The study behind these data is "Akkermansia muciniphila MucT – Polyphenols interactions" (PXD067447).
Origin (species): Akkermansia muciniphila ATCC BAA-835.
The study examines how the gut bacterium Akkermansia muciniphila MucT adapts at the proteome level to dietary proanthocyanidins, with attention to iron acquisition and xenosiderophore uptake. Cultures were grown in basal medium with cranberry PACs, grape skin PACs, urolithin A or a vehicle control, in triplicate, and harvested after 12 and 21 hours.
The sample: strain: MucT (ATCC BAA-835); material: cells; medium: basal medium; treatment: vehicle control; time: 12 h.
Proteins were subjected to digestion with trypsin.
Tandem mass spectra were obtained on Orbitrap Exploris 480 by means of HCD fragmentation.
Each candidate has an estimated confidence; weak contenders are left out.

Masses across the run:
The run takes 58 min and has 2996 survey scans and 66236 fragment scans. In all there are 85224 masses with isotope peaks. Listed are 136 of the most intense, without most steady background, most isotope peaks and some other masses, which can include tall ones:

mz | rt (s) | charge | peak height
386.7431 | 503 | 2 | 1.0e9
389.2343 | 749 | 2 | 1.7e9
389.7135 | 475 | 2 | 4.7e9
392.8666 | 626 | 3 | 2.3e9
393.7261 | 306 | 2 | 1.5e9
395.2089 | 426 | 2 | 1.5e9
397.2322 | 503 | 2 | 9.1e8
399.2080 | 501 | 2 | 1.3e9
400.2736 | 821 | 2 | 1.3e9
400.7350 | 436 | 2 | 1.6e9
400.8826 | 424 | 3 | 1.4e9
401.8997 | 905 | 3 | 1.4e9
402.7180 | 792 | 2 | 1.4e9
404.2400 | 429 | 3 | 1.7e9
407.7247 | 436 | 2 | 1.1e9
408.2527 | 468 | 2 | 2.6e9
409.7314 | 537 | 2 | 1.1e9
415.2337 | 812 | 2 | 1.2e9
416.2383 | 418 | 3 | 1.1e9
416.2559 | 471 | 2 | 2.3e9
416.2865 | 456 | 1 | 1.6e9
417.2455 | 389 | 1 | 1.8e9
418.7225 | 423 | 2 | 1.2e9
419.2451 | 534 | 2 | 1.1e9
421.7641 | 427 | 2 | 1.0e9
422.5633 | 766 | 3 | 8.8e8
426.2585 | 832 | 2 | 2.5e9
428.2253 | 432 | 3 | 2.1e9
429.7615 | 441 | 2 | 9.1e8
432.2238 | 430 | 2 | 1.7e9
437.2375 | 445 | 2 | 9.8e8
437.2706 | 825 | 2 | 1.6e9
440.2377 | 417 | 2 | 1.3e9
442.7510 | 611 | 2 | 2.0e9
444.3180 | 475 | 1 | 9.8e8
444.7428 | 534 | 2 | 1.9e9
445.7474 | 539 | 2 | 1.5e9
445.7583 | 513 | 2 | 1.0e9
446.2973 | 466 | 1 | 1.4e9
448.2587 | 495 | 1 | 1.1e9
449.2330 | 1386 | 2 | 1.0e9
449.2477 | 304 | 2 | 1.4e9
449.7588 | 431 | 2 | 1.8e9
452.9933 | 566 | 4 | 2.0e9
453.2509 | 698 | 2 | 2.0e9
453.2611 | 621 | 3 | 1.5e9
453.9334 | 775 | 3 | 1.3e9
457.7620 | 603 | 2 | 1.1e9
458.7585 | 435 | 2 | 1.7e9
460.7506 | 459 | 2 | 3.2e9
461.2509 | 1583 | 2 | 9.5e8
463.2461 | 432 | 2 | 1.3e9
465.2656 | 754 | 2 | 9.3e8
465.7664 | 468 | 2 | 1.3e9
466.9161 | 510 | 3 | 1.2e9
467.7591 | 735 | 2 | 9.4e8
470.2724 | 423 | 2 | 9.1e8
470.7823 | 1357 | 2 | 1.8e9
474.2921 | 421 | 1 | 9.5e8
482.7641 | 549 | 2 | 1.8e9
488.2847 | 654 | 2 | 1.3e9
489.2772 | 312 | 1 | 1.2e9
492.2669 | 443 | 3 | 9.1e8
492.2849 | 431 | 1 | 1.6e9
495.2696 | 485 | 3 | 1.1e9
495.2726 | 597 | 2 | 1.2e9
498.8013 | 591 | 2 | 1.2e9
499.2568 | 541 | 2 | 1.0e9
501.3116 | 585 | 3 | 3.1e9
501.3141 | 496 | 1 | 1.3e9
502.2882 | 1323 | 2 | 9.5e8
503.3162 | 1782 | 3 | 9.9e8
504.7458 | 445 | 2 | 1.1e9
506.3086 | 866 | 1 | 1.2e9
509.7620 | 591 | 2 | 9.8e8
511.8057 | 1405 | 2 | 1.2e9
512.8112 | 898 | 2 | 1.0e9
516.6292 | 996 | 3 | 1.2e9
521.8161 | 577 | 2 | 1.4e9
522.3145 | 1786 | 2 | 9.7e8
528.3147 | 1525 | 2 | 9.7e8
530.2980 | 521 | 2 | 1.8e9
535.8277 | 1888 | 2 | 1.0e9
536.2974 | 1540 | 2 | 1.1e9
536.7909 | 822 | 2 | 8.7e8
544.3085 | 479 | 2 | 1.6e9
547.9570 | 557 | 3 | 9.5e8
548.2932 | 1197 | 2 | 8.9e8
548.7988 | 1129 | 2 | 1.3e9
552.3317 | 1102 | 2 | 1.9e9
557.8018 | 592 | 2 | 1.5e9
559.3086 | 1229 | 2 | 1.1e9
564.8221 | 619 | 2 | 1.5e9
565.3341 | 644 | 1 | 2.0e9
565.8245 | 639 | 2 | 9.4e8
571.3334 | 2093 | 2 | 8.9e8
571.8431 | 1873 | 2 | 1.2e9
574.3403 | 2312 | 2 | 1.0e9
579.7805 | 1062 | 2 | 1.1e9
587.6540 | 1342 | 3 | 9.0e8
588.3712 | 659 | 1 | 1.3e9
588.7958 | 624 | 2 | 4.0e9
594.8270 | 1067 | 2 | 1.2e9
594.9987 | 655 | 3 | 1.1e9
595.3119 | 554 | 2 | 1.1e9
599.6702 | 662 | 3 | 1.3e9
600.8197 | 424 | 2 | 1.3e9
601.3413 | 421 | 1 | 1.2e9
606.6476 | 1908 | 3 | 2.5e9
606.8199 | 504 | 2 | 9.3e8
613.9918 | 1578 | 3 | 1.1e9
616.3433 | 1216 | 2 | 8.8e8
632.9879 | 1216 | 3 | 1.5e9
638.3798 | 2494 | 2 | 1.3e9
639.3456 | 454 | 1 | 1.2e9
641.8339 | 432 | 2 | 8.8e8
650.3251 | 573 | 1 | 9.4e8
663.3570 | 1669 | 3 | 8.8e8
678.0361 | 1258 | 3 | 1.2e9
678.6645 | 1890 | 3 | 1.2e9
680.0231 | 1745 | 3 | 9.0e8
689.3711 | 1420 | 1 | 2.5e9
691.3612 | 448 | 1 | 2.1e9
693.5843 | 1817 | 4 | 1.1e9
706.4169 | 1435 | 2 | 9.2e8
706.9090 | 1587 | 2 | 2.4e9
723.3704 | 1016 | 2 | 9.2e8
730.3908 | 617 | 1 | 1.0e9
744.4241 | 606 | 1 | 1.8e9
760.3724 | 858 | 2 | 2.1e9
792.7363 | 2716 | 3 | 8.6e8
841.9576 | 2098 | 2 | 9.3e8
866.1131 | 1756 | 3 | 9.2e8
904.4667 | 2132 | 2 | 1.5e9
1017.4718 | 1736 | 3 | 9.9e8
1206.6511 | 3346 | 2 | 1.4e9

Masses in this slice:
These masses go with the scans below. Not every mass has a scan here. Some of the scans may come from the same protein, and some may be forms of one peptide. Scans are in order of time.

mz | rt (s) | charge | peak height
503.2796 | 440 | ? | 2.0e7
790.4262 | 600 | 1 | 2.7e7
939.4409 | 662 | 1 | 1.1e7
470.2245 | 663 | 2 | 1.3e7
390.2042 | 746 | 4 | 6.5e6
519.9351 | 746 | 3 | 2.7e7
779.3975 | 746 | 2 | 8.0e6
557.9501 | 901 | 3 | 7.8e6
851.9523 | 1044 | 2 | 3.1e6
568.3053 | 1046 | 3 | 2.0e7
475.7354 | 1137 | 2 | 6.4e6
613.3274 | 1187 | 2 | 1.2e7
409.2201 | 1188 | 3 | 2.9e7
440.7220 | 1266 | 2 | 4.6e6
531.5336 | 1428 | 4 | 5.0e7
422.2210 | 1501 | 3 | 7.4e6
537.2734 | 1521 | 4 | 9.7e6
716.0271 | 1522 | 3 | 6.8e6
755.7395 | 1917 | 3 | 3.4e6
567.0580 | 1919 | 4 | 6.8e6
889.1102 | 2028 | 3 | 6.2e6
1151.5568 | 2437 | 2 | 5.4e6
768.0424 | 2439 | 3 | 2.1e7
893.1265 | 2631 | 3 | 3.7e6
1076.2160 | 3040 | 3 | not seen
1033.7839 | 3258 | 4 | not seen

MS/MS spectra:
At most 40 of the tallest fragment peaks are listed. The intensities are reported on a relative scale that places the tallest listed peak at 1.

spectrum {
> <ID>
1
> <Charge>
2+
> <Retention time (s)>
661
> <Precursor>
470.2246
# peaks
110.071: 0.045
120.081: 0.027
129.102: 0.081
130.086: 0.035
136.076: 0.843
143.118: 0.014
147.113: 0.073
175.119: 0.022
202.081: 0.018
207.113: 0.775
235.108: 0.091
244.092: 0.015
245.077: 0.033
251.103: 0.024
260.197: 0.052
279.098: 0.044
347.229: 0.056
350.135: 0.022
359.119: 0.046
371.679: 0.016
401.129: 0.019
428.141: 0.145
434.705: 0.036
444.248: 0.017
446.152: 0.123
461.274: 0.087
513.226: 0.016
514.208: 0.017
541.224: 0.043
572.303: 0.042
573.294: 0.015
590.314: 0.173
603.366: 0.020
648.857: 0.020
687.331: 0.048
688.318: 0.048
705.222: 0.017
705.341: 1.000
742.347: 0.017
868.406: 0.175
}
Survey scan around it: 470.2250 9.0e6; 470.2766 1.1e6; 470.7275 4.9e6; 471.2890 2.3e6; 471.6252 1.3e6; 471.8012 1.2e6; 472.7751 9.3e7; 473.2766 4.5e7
Fragment ions: 147.113: y1, 260.197: y2, 347.229: y3, 461.274: y4, 590.314: y5, 705.341: y6, 868.406: y7, 434.705: y7^2, 235.108: b2, 350.135: b3, 129.102: y1-18, 130.086: y1-17, 444.248: y4-17, 572.303: y5-18, 687.331: y6-18, 688.318: y6-17, 207.113: a2, 202.081: internal NS, 244.092: internal EN, 245.077: internal DE, 251.103: internal YD-28, 279.098: internal YD, 359.119: internal DEN, 446.152: internal DENS, 136.076: imm(Y)
Plausible peptides:
1. AYDENSIK: 99%
From: DNA topoisomerase (ATP-hydrolyzing) (Amuc_1194, B2URD4)

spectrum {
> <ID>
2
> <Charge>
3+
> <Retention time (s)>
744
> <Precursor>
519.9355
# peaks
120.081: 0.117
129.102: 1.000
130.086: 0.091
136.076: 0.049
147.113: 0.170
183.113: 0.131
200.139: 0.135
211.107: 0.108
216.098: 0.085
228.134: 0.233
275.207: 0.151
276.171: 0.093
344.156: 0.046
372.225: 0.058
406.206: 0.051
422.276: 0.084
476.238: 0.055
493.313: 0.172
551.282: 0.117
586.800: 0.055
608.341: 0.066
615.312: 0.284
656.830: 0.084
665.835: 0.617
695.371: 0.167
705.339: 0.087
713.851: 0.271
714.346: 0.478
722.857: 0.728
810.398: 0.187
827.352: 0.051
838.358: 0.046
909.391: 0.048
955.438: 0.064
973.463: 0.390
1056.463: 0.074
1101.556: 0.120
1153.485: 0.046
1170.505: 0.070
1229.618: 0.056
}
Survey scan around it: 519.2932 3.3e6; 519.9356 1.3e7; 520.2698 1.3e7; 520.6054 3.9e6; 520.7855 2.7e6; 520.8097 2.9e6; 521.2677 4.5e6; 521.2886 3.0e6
Fragment ions: 147.113: y1, 275.207: y2, 422.276: y3, 493.313: y4, 608.341: y5, 695.371: y6, 810.398: y7, 973.463: y8, 1101.556: y9, 551.282: y9^2, 586.800: y10^2, 1229.618: y11, 615.312: y11^2, 665.835: y12^2, 722.857: y13^2, 228.134: b2, 129.102: y1-18, 130.086: y1-17, 656.830: y12-18^2, 713.851: y13-18^2, 714.346: y13-17^2, 211.107: b2-17, 200.139: a2, 216.098: internal NT, 276.171: internal FK, 344.156: internal NTGA, 120.081: imm(F), 136.076: imm(Y)
Plausible peptides:
1. INTGAKYDSDAFKK: 99%
From: DNA topoisomerase (ATP-hydrolyzing) (Amuc_1194, B2URD4)

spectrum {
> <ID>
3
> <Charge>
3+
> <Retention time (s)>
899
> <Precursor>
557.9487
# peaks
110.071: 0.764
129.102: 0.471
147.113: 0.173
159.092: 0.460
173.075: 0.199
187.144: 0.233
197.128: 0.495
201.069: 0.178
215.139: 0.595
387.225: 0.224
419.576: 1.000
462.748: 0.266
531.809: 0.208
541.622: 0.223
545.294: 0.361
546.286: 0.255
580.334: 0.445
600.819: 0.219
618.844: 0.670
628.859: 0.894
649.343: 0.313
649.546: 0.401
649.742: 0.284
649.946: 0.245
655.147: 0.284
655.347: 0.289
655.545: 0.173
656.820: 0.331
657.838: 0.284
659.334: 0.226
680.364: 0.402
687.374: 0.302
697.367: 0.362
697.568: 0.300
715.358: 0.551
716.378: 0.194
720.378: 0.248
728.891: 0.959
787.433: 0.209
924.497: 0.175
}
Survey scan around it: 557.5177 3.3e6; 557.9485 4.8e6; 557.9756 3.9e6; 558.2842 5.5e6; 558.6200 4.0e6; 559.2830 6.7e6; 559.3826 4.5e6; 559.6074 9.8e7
Fragment ions: 147.113: y1, 545.294: y5, 659.334: y6, 787.433: y7, 924.497: y8, 462.748: y8^2, 600.819: y10^2, 657.838: y11^2, 715.358: y12^2, 129.102: y1-18, 215.139: a2, 110.071: imm(H)
Plausible peptides:
1. ELDNYLHKNPETAK: 99%
From: DNA topoisomerase (ATP-hydrolyzing) (Amuc_1194, B2URD4)

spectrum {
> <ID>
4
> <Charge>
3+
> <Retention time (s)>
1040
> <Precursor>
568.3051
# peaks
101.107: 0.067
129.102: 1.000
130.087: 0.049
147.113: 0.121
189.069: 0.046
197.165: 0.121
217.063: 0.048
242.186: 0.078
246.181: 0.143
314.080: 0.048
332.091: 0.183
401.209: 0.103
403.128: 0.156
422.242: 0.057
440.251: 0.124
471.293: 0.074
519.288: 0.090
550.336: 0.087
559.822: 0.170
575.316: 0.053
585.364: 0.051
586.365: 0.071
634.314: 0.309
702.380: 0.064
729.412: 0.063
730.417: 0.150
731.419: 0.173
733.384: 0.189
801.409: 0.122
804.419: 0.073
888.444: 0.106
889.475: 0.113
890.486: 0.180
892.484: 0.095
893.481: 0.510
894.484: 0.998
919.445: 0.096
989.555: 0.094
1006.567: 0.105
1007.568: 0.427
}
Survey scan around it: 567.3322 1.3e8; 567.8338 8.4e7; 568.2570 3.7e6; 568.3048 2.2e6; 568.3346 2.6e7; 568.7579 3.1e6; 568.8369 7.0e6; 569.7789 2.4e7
Fragment ions: 575.316: y5, 801.409: y7, 401.209: y7^2, 888.444: y8, 702.380: b7, 101.107: imm(K)
Plausible peptides:
1. TKLGSNTISPEGETIR: 90%
From: DNA topoisomerase (ATP-hydrolyzing) (Amuc_1194, B2URD4)

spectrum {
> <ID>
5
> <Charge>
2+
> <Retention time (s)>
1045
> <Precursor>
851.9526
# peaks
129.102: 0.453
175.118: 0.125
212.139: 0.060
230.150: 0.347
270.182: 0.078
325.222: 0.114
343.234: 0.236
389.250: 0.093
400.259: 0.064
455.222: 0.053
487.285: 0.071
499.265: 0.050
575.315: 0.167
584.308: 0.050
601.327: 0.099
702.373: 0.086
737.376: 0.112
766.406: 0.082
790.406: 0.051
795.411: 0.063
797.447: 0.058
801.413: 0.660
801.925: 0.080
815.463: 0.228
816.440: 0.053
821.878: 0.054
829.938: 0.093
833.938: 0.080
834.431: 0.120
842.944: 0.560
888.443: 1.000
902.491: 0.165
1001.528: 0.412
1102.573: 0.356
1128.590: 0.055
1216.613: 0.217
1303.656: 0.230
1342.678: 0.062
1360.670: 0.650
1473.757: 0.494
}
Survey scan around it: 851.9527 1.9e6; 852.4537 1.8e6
Same neutral mass as scan 4, at another charge and at about the same time. The peaks in common include that scan's b7, y5, y7 and y8.
Fragment ions: 175.118: y1, 389.250: y3, 575.315: y5, 801.413: y7, 888.443: y8, 1001.528: y9, 1102.573: y10, 1216.613: y11, 1303.656: y12, 1360.670: y13, 1473.757: y14, 737.376: y14^2, 230.150: b2, 343.234: b3, 400.259: b4, 487.285: b5, 601.327: b6, 702.373: b7, 815.463: b8, 902.491: b9, 1128.590: b11, 1342.678: y13-18, 212.139: b2-18, 325.222: b3-18, 584.308: b6-17, 797.447: b8-18, 842.944: p-18^2
Plausible peptides:
1. TKLGSNTISPEGETIR: 99%
From: DNA topoisomerase (ATP-hydrolyzing) (Amuc_1194, B2URD4)

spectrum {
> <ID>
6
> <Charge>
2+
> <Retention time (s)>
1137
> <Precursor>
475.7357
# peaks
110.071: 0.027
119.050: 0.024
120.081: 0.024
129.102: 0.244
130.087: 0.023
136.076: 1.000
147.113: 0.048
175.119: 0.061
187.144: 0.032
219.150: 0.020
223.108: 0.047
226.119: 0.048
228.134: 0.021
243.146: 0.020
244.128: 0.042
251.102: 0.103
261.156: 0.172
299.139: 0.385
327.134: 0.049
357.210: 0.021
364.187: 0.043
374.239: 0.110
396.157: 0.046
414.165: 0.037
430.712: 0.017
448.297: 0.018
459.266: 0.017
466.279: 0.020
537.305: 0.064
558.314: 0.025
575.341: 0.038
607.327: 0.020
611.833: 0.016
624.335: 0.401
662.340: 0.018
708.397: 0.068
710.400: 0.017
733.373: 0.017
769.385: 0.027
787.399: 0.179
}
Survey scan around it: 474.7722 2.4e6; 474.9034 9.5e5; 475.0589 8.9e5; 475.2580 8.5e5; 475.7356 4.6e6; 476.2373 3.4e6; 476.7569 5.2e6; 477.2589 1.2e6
Fragment ions: 147.113: y1, 261.156: y2, 374.239: y3, 537.305: y4, 624.335: y5, 787.399: y6, 327.134: b2, 414.165: b3, 129.102: y1-18, 130.087: y1-17, 243.146: y2-18, 244.128: y2-17, 357.210: y3-17, 769.385: y6-18, 396.157: b3-18, 299.139: a2, 223.108: internal YS-28, 228.134: internal LN, 251.102: internal YS, 364.187: internal SYL, 136.076: imm(Y)
Plausible peptides:
1. YYSYLNK: 99%
From: DNA topoisomerase (ATP-hydrolyzing) (Amuc_1194, B2URD4)

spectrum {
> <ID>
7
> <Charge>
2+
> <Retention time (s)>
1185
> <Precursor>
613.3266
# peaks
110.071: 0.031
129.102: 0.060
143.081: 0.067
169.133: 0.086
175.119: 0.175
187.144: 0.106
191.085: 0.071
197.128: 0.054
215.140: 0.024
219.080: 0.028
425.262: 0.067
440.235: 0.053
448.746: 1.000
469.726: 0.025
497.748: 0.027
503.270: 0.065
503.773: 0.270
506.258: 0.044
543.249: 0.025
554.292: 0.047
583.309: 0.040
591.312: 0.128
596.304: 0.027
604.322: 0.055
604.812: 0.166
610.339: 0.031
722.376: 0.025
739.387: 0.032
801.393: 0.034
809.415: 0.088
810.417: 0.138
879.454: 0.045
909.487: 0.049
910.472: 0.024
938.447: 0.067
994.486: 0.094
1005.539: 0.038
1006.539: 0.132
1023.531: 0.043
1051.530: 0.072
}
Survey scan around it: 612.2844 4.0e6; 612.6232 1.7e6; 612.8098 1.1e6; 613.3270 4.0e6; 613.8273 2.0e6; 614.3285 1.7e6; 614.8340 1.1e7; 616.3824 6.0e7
Fragment ions: 175.119: y1, 425.262: y3, 448.746: y6^2, 506.258: y7^2, 215.140: b2, 801.393: b6, 938.447: b7, 469.726: b7^2, 1051.530: b8, 879.454: y6-17, 440.235: y6-17^2, 994.486: y7-17, 497.748: y7-17^2, 554.292: y8-17^2, 197.128: b2-18, 187.144: a2, 1023.531: a8, 604.322: p-18^2, 604.812: p-17^2, 110.071: imm(H)
Plausible peptides:
1. TLDWREHIR: 99%
From: DNA topoisomerase (ATP-hydrolyzing) (Amuc_1194, B2URD4)

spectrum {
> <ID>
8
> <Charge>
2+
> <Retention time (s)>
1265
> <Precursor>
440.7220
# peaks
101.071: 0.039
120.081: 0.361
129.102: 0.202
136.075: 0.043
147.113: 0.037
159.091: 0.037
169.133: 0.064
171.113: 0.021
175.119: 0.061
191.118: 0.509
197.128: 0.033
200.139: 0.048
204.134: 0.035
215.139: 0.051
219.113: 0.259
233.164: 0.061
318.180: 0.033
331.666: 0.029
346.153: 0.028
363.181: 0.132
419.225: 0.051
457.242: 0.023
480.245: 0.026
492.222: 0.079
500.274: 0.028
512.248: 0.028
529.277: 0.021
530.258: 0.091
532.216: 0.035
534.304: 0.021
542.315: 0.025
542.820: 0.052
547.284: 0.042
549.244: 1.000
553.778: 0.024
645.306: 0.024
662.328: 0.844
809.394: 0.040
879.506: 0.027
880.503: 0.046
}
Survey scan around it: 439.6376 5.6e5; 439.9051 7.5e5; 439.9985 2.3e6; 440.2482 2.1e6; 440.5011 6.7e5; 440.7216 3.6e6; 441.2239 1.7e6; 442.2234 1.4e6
Fragment ions: 175.119: y1, 363.181: y3, 492.222: y4, 549.244: y5, 662.328: y6, 331.666: y6^2, 809.394: y7, 219.113: b2, 346.153: y3-17, 532.216: y5-17, 645.306: y6-17, 191.118: a2, 171.113: internal IG, 318.180: internal FIG, 120.081: imm(F)
Plausible peptides:
1. AFIGEGMR: 99%
From: DNA topoisomerase (ATP-hydrolyzing) (Amuc_1194, B2URD4)

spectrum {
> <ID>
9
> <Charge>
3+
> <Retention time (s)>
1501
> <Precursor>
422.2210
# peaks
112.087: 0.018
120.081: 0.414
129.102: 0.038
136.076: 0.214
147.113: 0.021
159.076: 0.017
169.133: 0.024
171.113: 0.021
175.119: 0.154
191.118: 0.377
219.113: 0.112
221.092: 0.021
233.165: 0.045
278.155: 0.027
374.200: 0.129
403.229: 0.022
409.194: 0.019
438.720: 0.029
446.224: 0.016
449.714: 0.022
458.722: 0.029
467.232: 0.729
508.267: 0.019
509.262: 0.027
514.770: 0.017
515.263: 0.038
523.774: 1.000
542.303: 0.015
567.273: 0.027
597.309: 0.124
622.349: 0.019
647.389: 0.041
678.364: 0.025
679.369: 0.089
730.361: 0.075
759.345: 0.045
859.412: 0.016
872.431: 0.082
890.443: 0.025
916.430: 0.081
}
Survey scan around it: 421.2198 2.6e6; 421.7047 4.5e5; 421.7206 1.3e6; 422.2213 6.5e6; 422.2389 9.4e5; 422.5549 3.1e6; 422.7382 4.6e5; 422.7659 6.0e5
Against scan 8, this peptide measures about 384.21 Da heavier. Recurring here: that scan's b2 and y1. Shifted by that mass, divided by the ion's charge: that scan's y6^2 to 523.774 (y9^2 here).
Fragment ions: 175.119: y1, 403.229: y3, 374.200: y6^2, 438.720: y7^2, 467.232: y8^2, 523.774: y9^2, 597.309: y10^2, 219.113: b2, 542.303: y4-17, 730.361: y6-17, 859.412: y7-17, 916.430: y8-17, 458.722: y8-17^2, 514.770: y9-18^2, 515.263: y9-17^2, 191.118: a2, 171.113: internal IG, 112.087: imm(R-17), 120.081: imm(F)
Plausible peptides:
1. AFIGEGMRLDR: 99%
From: DNA topoisomerase (ATP-hydrolyzing) (Amuc_1194, B2URD4)

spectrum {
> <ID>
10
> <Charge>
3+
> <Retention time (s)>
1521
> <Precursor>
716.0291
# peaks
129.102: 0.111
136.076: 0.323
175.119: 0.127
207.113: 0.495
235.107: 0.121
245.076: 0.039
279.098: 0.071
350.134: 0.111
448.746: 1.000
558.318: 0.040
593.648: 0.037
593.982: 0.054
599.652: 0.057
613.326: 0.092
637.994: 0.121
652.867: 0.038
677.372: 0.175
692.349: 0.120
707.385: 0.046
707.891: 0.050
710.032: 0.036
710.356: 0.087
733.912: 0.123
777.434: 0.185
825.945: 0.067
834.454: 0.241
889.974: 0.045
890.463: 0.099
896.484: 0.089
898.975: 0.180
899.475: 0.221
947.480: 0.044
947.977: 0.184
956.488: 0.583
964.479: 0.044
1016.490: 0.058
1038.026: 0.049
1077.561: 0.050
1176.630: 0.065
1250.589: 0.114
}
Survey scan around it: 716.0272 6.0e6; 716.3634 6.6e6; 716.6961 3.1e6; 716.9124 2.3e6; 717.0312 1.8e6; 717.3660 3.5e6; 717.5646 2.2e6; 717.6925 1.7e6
Compared with scan 1, this peptide measures about 1206.63 Da heavier. Recurring here: scan 1's b2 and b3. Shifted by that mass, divided by the ion's charge: that scan's y7^2 to 1038.026 (y16^2 here).
Fragment ions: 175.119: y1, 896.484: y6, 448.746: y6^2, 613.326: y9^2, 677.372: y10^2, 733.912: y11^2, 777.434: y12^2, 834.454: y13^2, 898.975: y14^2, 599.652: y14^3, 956.488: y15^2, 637.994: y15^3, 1038.026: y16^2, 692.349: y16^3, 235.107: b2, 350.134: b3, 1250.589: b11, 825.945: y13-17^2, 889.974: y14-18^2, 890.463: y14-17^2, 947.480: y15-18^2, 947.977: y15-17^2, 207.113: a2, 710.356: p-17^3, 245.076: internal DE, 279.098: internal YD, 136.076: imm(Y), 899.475: y14^2 isotope
Plausible peptides:
1. AYDENSIKTLDWREHIR: 99%
From: DNA topoisomerase (ATP-hydrolyzing) (Amuc_1194, B2URD4)

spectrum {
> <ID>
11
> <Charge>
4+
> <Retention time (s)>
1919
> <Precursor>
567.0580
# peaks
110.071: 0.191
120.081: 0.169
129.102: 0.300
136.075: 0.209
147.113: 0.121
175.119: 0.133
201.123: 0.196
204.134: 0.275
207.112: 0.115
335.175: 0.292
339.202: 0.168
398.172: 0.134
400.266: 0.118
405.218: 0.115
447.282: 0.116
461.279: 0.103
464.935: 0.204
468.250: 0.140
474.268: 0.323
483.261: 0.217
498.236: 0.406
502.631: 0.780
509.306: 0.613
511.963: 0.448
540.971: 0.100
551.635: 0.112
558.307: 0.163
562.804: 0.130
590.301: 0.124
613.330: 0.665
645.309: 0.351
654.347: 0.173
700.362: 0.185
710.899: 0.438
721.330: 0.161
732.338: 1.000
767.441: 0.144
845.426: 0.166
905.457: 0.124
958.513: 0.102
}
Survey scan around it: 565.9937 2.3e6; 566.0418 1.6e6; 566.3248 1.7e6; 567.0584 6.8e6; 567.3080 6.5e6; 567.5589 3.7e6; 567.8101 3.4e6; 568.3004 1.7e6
Fragment ions: 147.113: y1, 204.134: y2, 335.175: y3, 498.236: y4, 645.309: y5, 732.338: y6, 845.426: y7, 958.513: y8, 551.635: y14^3, 613.330: b5, 700.362: b6, 483.261: b8^2, 710.899: b12^2, 474.268: b12^3, 767.441: b13^2, 511.963: b13^3, 540.971: b14^3, 129.102: y1-18, 120.081: b2-17^2, 562.804: p-17^4, 201.123: internal LS, 398.172: internal SFY, 461.279: internal LLSF, 110.071: imm(H), 136.075: imm(Y)
Plausible peptides:
1. VRLEDSHKVKDLLSFYMGK: 99%
From: DNA topoisomerase (ATP-hydrolyzing) (Amuc_1194, B2URD4)

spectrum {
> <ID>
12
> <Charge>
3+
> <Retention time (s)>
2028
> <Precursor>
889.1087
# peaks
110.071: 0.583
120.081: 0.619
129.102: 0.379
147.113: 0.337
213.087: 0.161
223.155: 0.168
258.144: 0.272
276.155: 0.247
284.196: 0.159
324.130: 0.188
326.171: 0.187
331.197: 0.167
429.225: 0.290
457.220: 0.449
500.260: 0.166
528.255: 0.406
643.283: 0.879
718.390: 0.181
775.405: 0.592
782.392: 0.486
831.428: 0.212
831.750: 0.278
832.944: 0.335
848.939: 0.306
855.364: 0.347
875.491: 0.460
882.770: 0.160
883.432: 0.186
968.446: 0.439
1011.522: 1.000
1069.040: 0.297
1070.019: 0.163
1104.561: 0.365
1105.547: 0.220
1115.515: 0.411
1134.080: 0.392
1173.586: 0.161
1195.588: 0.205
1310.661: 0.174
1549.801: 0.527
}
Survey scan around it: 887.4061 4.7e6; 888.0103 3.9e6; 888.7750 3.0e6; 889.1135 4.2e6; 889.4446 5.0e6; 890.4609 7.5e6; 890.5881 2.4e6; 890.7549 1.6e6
Fragment ions: 147.113: y1, 276.155: y2, 1549.801: y13, 775.405: y13^2, 848.939: y14^2, 1011.522: y17^2, 1069.040: y18^2, 1104.561: y19^2, 782.392: y20^3, 457.220: b4, 528.255: b5, 643.283: b6, 855.364: b8, 968.446: b9, 1115.515: b10, 129.102: y1-18, 258.144: y2-18, 429.225: a4, 500.260: a5, 882.770: p-18^3, 213.087: internal DP, 324.130: internal HAD, 326.171: internal PDI, 110.071: imm(H), 120.081: imm(F)
Plausible peptides:
1. TAFHADPDIFPAATQFRPEYIEK with an M+1 precursor: 90%
From: DNA topoisomerase (ATP-hydrolyzing) (Amuc_1194, B2URD4)

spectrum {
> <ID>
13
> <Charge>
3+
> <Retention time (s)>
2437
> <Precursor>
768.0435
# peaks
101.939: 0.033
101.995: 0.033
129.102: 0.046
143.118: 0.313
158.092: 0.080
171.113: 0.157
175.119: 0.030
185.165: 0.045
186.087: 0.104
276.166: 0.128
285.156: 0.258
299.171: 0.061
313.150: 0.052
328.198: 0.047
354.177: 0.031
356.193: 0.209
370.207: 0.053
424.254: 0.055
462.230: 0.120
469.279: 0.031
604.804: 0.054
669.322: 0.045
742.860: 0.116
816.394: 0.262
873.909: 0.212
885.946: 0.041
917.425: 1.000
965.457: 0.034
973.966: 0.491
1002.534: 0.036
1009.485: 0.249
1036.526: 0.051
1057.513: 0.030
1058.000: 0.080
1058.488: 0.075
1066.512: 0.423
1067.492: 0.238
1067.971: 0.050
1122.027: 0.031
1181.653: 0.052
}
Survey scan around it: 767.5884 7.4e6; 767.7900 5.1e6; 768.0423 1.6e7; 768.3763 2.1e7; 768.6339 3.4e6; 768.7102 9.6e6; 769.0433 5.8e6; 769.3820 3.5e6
Fragment ions: 175.119: y1, 276.166: y2, 462.230: y4, 604.804: y10^2, 669.322: y11^2, 742.860: y12^2, 816.394: y13^2, 873.909: y14^2, 917.425: y15^2, 973.966: y16^2, 1009.485: y17^2, 1066.512: y18^2, 171.113: b2, 285.156: b3, 356.193: b4, 469.279: b5, 158.092: y1-17, 1058.000: y18-17^2, 143.118: a2, 328.198: a4, 186.087: internal NA, 299.171: internal NAL
Plausible peptides:
1. AVNALSDFFEIQAYRDGETR: 99%
From: DNA topoisomerase (ATP-hydrolyzing) (Amuc_1194, B2URD4)

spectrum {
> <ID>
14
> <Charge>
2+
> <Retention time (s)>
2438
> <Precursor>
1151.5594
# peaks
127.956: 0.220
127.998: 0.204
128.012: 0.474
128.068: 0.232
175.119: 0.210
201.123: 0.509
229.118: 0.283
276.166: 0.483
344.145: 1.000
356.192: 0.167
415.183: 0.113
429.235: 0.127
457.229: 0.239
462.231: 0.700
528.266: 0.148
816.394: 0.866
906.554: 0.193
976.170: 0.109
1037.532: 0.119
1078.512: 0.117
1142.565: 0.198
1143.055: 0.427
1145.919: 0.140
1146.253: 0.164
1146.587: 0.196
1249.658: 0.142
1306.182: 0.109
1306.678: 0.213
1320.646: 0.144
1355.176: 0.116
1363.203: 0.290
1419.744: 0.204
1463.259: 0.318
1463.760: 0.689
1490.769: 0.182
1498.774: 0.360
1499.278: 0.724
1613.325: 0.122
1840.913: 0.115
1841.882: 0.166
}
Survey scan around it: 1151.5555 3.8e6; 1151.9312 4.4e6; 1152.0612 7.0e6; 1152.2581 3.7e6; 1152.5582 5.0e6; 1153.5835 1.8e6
The same neutral mass as scan 13, in a different charge state and at about the same time. Recurring here: scan 13's b4, y1, y2, y4 and y13^2.
Fragment ions: 175.119: y1, 276.166: y2, 462.231: y4, 816.394: y13^2, 356.192: b4
Plausible peptides:
1. AVNALSDFFEIQAYRDGETR: 90%
From: DNA topoisomerase (ATP-hydrolyzing) (Amuc_1194, B2URD4)

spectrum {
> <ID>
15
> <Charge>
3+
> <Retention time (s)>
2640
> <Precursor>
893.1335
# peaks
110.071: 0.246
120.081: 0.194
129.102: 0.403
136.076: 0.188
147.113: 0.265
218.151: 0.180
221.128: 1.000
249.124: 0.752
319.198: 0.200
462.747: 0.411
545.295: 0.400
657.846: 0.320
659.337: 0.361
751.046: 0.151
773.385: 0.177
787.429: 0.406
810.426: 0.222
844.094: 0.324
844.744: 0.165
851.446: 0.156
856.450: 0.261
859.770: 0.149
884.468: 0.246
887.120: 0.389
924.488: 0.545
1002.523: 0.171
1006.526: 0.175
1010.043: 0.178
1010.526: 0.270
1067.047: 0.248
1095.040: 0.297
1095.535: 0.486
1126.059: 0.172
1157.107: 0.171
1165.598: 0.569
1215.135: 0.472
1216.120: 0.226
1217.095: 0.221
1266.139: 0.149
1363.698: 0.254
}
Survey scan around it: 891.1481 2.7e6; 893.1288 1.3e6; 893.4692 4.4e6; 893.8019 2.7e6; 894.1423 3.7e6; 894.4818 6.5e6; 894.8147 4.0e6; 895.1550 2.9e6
Compared with scan 3, this peptide measures about 1005.55 Da heavier. The peaks in common include scan 3's y1, y5, y6, y7, y8, y8^2 and y11^2.
Fragment ions: 147.113: y1, 218.151: y2, 319.198: y3, 545.295: y5, 659.337: y6, 787.429: y7, 924.488: y8, 462.747: y8^2, 657.846: y11^2, 1006.526: y17^2, 1165.598: y20^2, 1215.135: y21^2, 810.426: y21^3, 249.124: b2, 1363.698: b12, 1067.047: b18^2, 1266.139: b22^2, 129.102: y1-18, 221.128: a2, 887.120: p-18^3, 110.071: imm(H), 120.081: imm(F), 136.076: imm(Y)
Plausible peptides:
1. TFVGNFIARELDNYLHKNPETAK: 99%
From: DNA topoisomerase (ATP-hydrolyzing) (Amuc_1194, B2URD4)

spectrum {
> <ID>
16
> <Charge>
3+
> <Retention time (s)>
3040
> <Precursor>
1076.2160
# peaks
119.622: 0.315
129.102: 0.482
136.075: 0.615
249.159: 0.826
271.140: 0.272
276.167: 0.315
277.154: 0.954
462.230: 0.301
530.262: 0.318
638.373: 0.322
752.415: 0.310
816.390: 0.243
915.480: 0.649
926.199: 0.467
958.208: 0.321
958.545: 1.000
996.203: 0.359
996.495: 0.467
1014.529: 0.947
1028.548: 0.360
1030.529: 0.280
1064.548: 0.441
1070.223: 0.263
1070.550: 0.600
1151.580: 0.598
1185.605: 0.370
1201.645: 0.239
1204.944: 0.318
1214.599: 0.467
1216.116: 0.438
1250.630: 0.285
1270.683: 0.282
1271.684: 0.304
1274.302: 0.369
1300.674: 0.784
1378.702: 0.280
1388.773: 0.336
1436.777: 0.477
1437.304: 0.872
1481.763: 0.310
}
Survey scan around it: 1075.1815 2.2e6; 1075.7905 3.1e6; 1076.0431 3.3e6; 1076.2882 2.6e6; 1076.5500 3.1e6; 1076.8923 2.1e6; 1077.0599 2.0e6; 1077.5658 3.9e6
Against scan 13, this peptide measures about 924.52 Da heavier. The peaks in common include scan 13's y2, y4 and y13^2.
Fragment ions: 276.167: y2, 462.230: y4, 816.390: y13^2, 1151.580: y20^2, 1300.674: y23^2, 1378.702: y25^2, 1070.223: p-18^3, 1070.550: p-17^3, 271.140: internal NGV, 136.075: imm(Y)
Plausible peptides:
1. SVGLNGVGIKAVNALSDFFEIQAYRDGETR: 60%
2. something unlisted: 40%
From: DNA topoisomerase (ATP-hydrolyzing) (Amuc_1194, B2URD4), if the peptide is right

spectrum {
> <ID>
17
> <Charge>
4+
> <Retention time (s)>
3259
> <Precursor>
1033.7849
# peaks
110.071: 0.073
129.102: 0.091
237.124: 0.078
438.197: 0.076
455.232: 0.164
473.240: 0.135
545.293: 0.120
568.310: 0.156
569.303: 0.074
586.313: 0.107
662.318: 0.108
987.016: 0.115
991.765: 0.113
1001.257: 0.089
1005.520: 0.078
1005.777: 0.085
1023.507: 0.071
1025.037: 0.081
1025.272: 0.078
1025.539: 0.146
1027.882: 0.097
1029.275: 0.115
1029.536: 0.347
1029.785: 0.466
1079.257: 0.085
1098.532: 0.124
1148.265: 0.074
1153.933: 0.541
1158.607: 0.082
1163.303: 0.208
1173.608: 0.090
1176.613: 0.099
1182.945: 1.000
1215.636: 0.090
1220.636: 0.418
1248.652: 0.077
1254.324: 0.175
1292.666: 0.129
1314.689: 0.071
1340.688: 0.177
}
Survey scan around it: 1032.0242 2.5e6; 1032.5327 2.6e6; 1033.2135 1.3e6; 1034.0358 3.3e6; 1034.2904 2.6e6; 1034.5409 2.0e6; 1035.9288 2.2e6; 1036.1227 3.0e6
Fragment ions: 545.293: y5, 1314.689: y11, 1153.933: y30^3, 1182.945: y31^3, 1220.636: y32^3, 1254.324: y33^3, 1005.520: y36^4, 473.240: b5, 1158.607: b31^3, 129.102: y1-18, 455.232: b5-18, 568.310: b6-18, 1029.536: p-17^4, 110.071: imm(H), 1005.777: y36^4 isotope, 1029.785: p-17^4 isotope
Plausible peptides:
1. LGSNTISPEGETIRTFVGNFIARELDNYLHKNPETAK: 60%
2. something unlisted: 40%
From: DNA topoisomerase (ATP-hydrolyzing) (Amuc_1194, B2URD4), if the peptide is right

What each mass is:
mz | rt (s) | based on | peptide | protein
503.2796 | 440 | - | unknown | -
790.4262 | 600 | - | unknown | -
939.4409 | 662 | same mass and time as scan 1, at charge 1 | AYDENSIK | DNA topoisomerase (ATP-hydrolyzing) (B2URD4)
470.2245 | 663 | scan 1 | AYDENSIK | DNA topoisomerase (ATP-hydrolyzing) (B2URD4)
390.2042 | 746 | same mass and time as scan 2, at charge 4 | INTGAKYDSDAFKK | DNA topoisomerase (ATP-hydrolyzing) (B2URD4)
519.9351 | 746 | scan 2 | INTGAKYDSDAFKK | DNA topoisomerase (ATP-hydrolyzing) (B2URD4)
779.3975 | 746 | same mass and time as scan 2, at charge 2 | INTGAKYDSDAFKK | DNA topoisomerase (ATP-hydrolyzing) (B2URD4)
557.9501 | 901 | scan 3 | ELDNYLHKNPETAK | DNA topoisomerase (ATP-hydrolyzing) (B2URD4)
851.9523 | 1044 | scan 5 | TKLGSNTISPEGETIR | DNA topoisomerase (ATP-hydrolyzing) (B2URD4)
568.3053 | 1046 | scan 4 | TKLGSNTISPEGETIR | DNA topoisomerase (ATP-hydrolyzing) (B2URD4)
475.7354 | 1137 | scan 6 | YYSYLNK | DNA topoisomerase (ATP-hydrolyzing) (B2URD4)
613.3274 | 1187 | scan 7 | TLDWREHIR | DNA topoisomerase (ATP-hydrolyzing) (B2URD4)
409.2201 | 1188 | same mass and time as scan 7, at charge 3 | TLDWREHIR | DNA topoisomerase (ATP-hydrolyzing) (B2URD4)
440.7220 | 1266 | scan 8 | AFIGEGMR | DNA topoisomerase (ATP-hydrolyzing) (B2URD4)
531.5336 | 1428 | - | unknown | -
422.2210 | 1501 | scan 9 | AFIGEGMRLDR | DNA topoisomerase (ATP-hydrolyzing) (B2URD4)
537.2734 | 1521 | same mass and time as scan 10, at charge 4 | AYDENSIKTLDWREHIR | DNA topoisomerase (ATP-hydrolyzing) (B2URD4)
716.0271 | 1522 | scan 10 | AYDENSIKTLDWREHIR | DNA topoisomerase (ATP-hydrolyzing) (B2URD4)
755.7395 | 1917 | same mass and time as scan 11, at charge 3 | VRLEDSHKVKDLLSFYMGK | DNA topoisomerase (ATP-hydrolyzing) (B2URD4)
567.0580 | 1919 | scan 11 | VRLEDSHKVKDLLSFYMGK | DNA topoisomerase (ATP-hydrolyzing) (B2URD4)
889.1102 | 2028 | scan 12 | TAFHADPDIFPAATQFRPEYIEK with an M+1 precursor | DNA topoisomerase (ATP-hydrolyzing) (B2URD4)
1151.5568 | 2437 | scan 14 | AVNALSDFFEIQAYRDGETR | DNA topoisomerase (ATP-hydrolyzing) (B2URD4)
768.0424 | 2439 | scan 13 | AVNALSDFFEIQAYRDGETR | DNA topoisomerase (ATP-hydrolyzing) (B2URD4)
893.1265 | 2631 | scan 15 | TFVGNFIARELDNYLHKNPETAK | DNA topoisomerase (ATP-hydrolyzing) (B2URD4)
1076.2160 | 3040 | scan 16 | SVGLNGVGIKAVNALSDFFEIQAYRDGETR (uncertain) | DNA topoisomerase (ATP-hydrolyzing) (B2URD4), if the peptide is right
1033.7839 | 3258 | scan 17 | LGSNTISPEGETIRTFVGNFIARELDNYLHKNPETAK (uncertain) | DNA topoisomerase (ATP-hydrolyzing) (B2URD4), if the peptide is right

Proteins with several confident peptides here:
- Scans 1, 2, 3, 4, 5, 6, 7, 8, 9, 10, 11, 12, 13, 14 and 15: 13 peptides of DNA topoisomerase (ATP-hydrolyzing) (Amuc_1194, B2URD4). These scans cover residues 2-18, 92-105, 116-135, 162-184, 188-194, 312-350 and 562-591 of its 613 residues. Scans 16 and 17 may belong here too.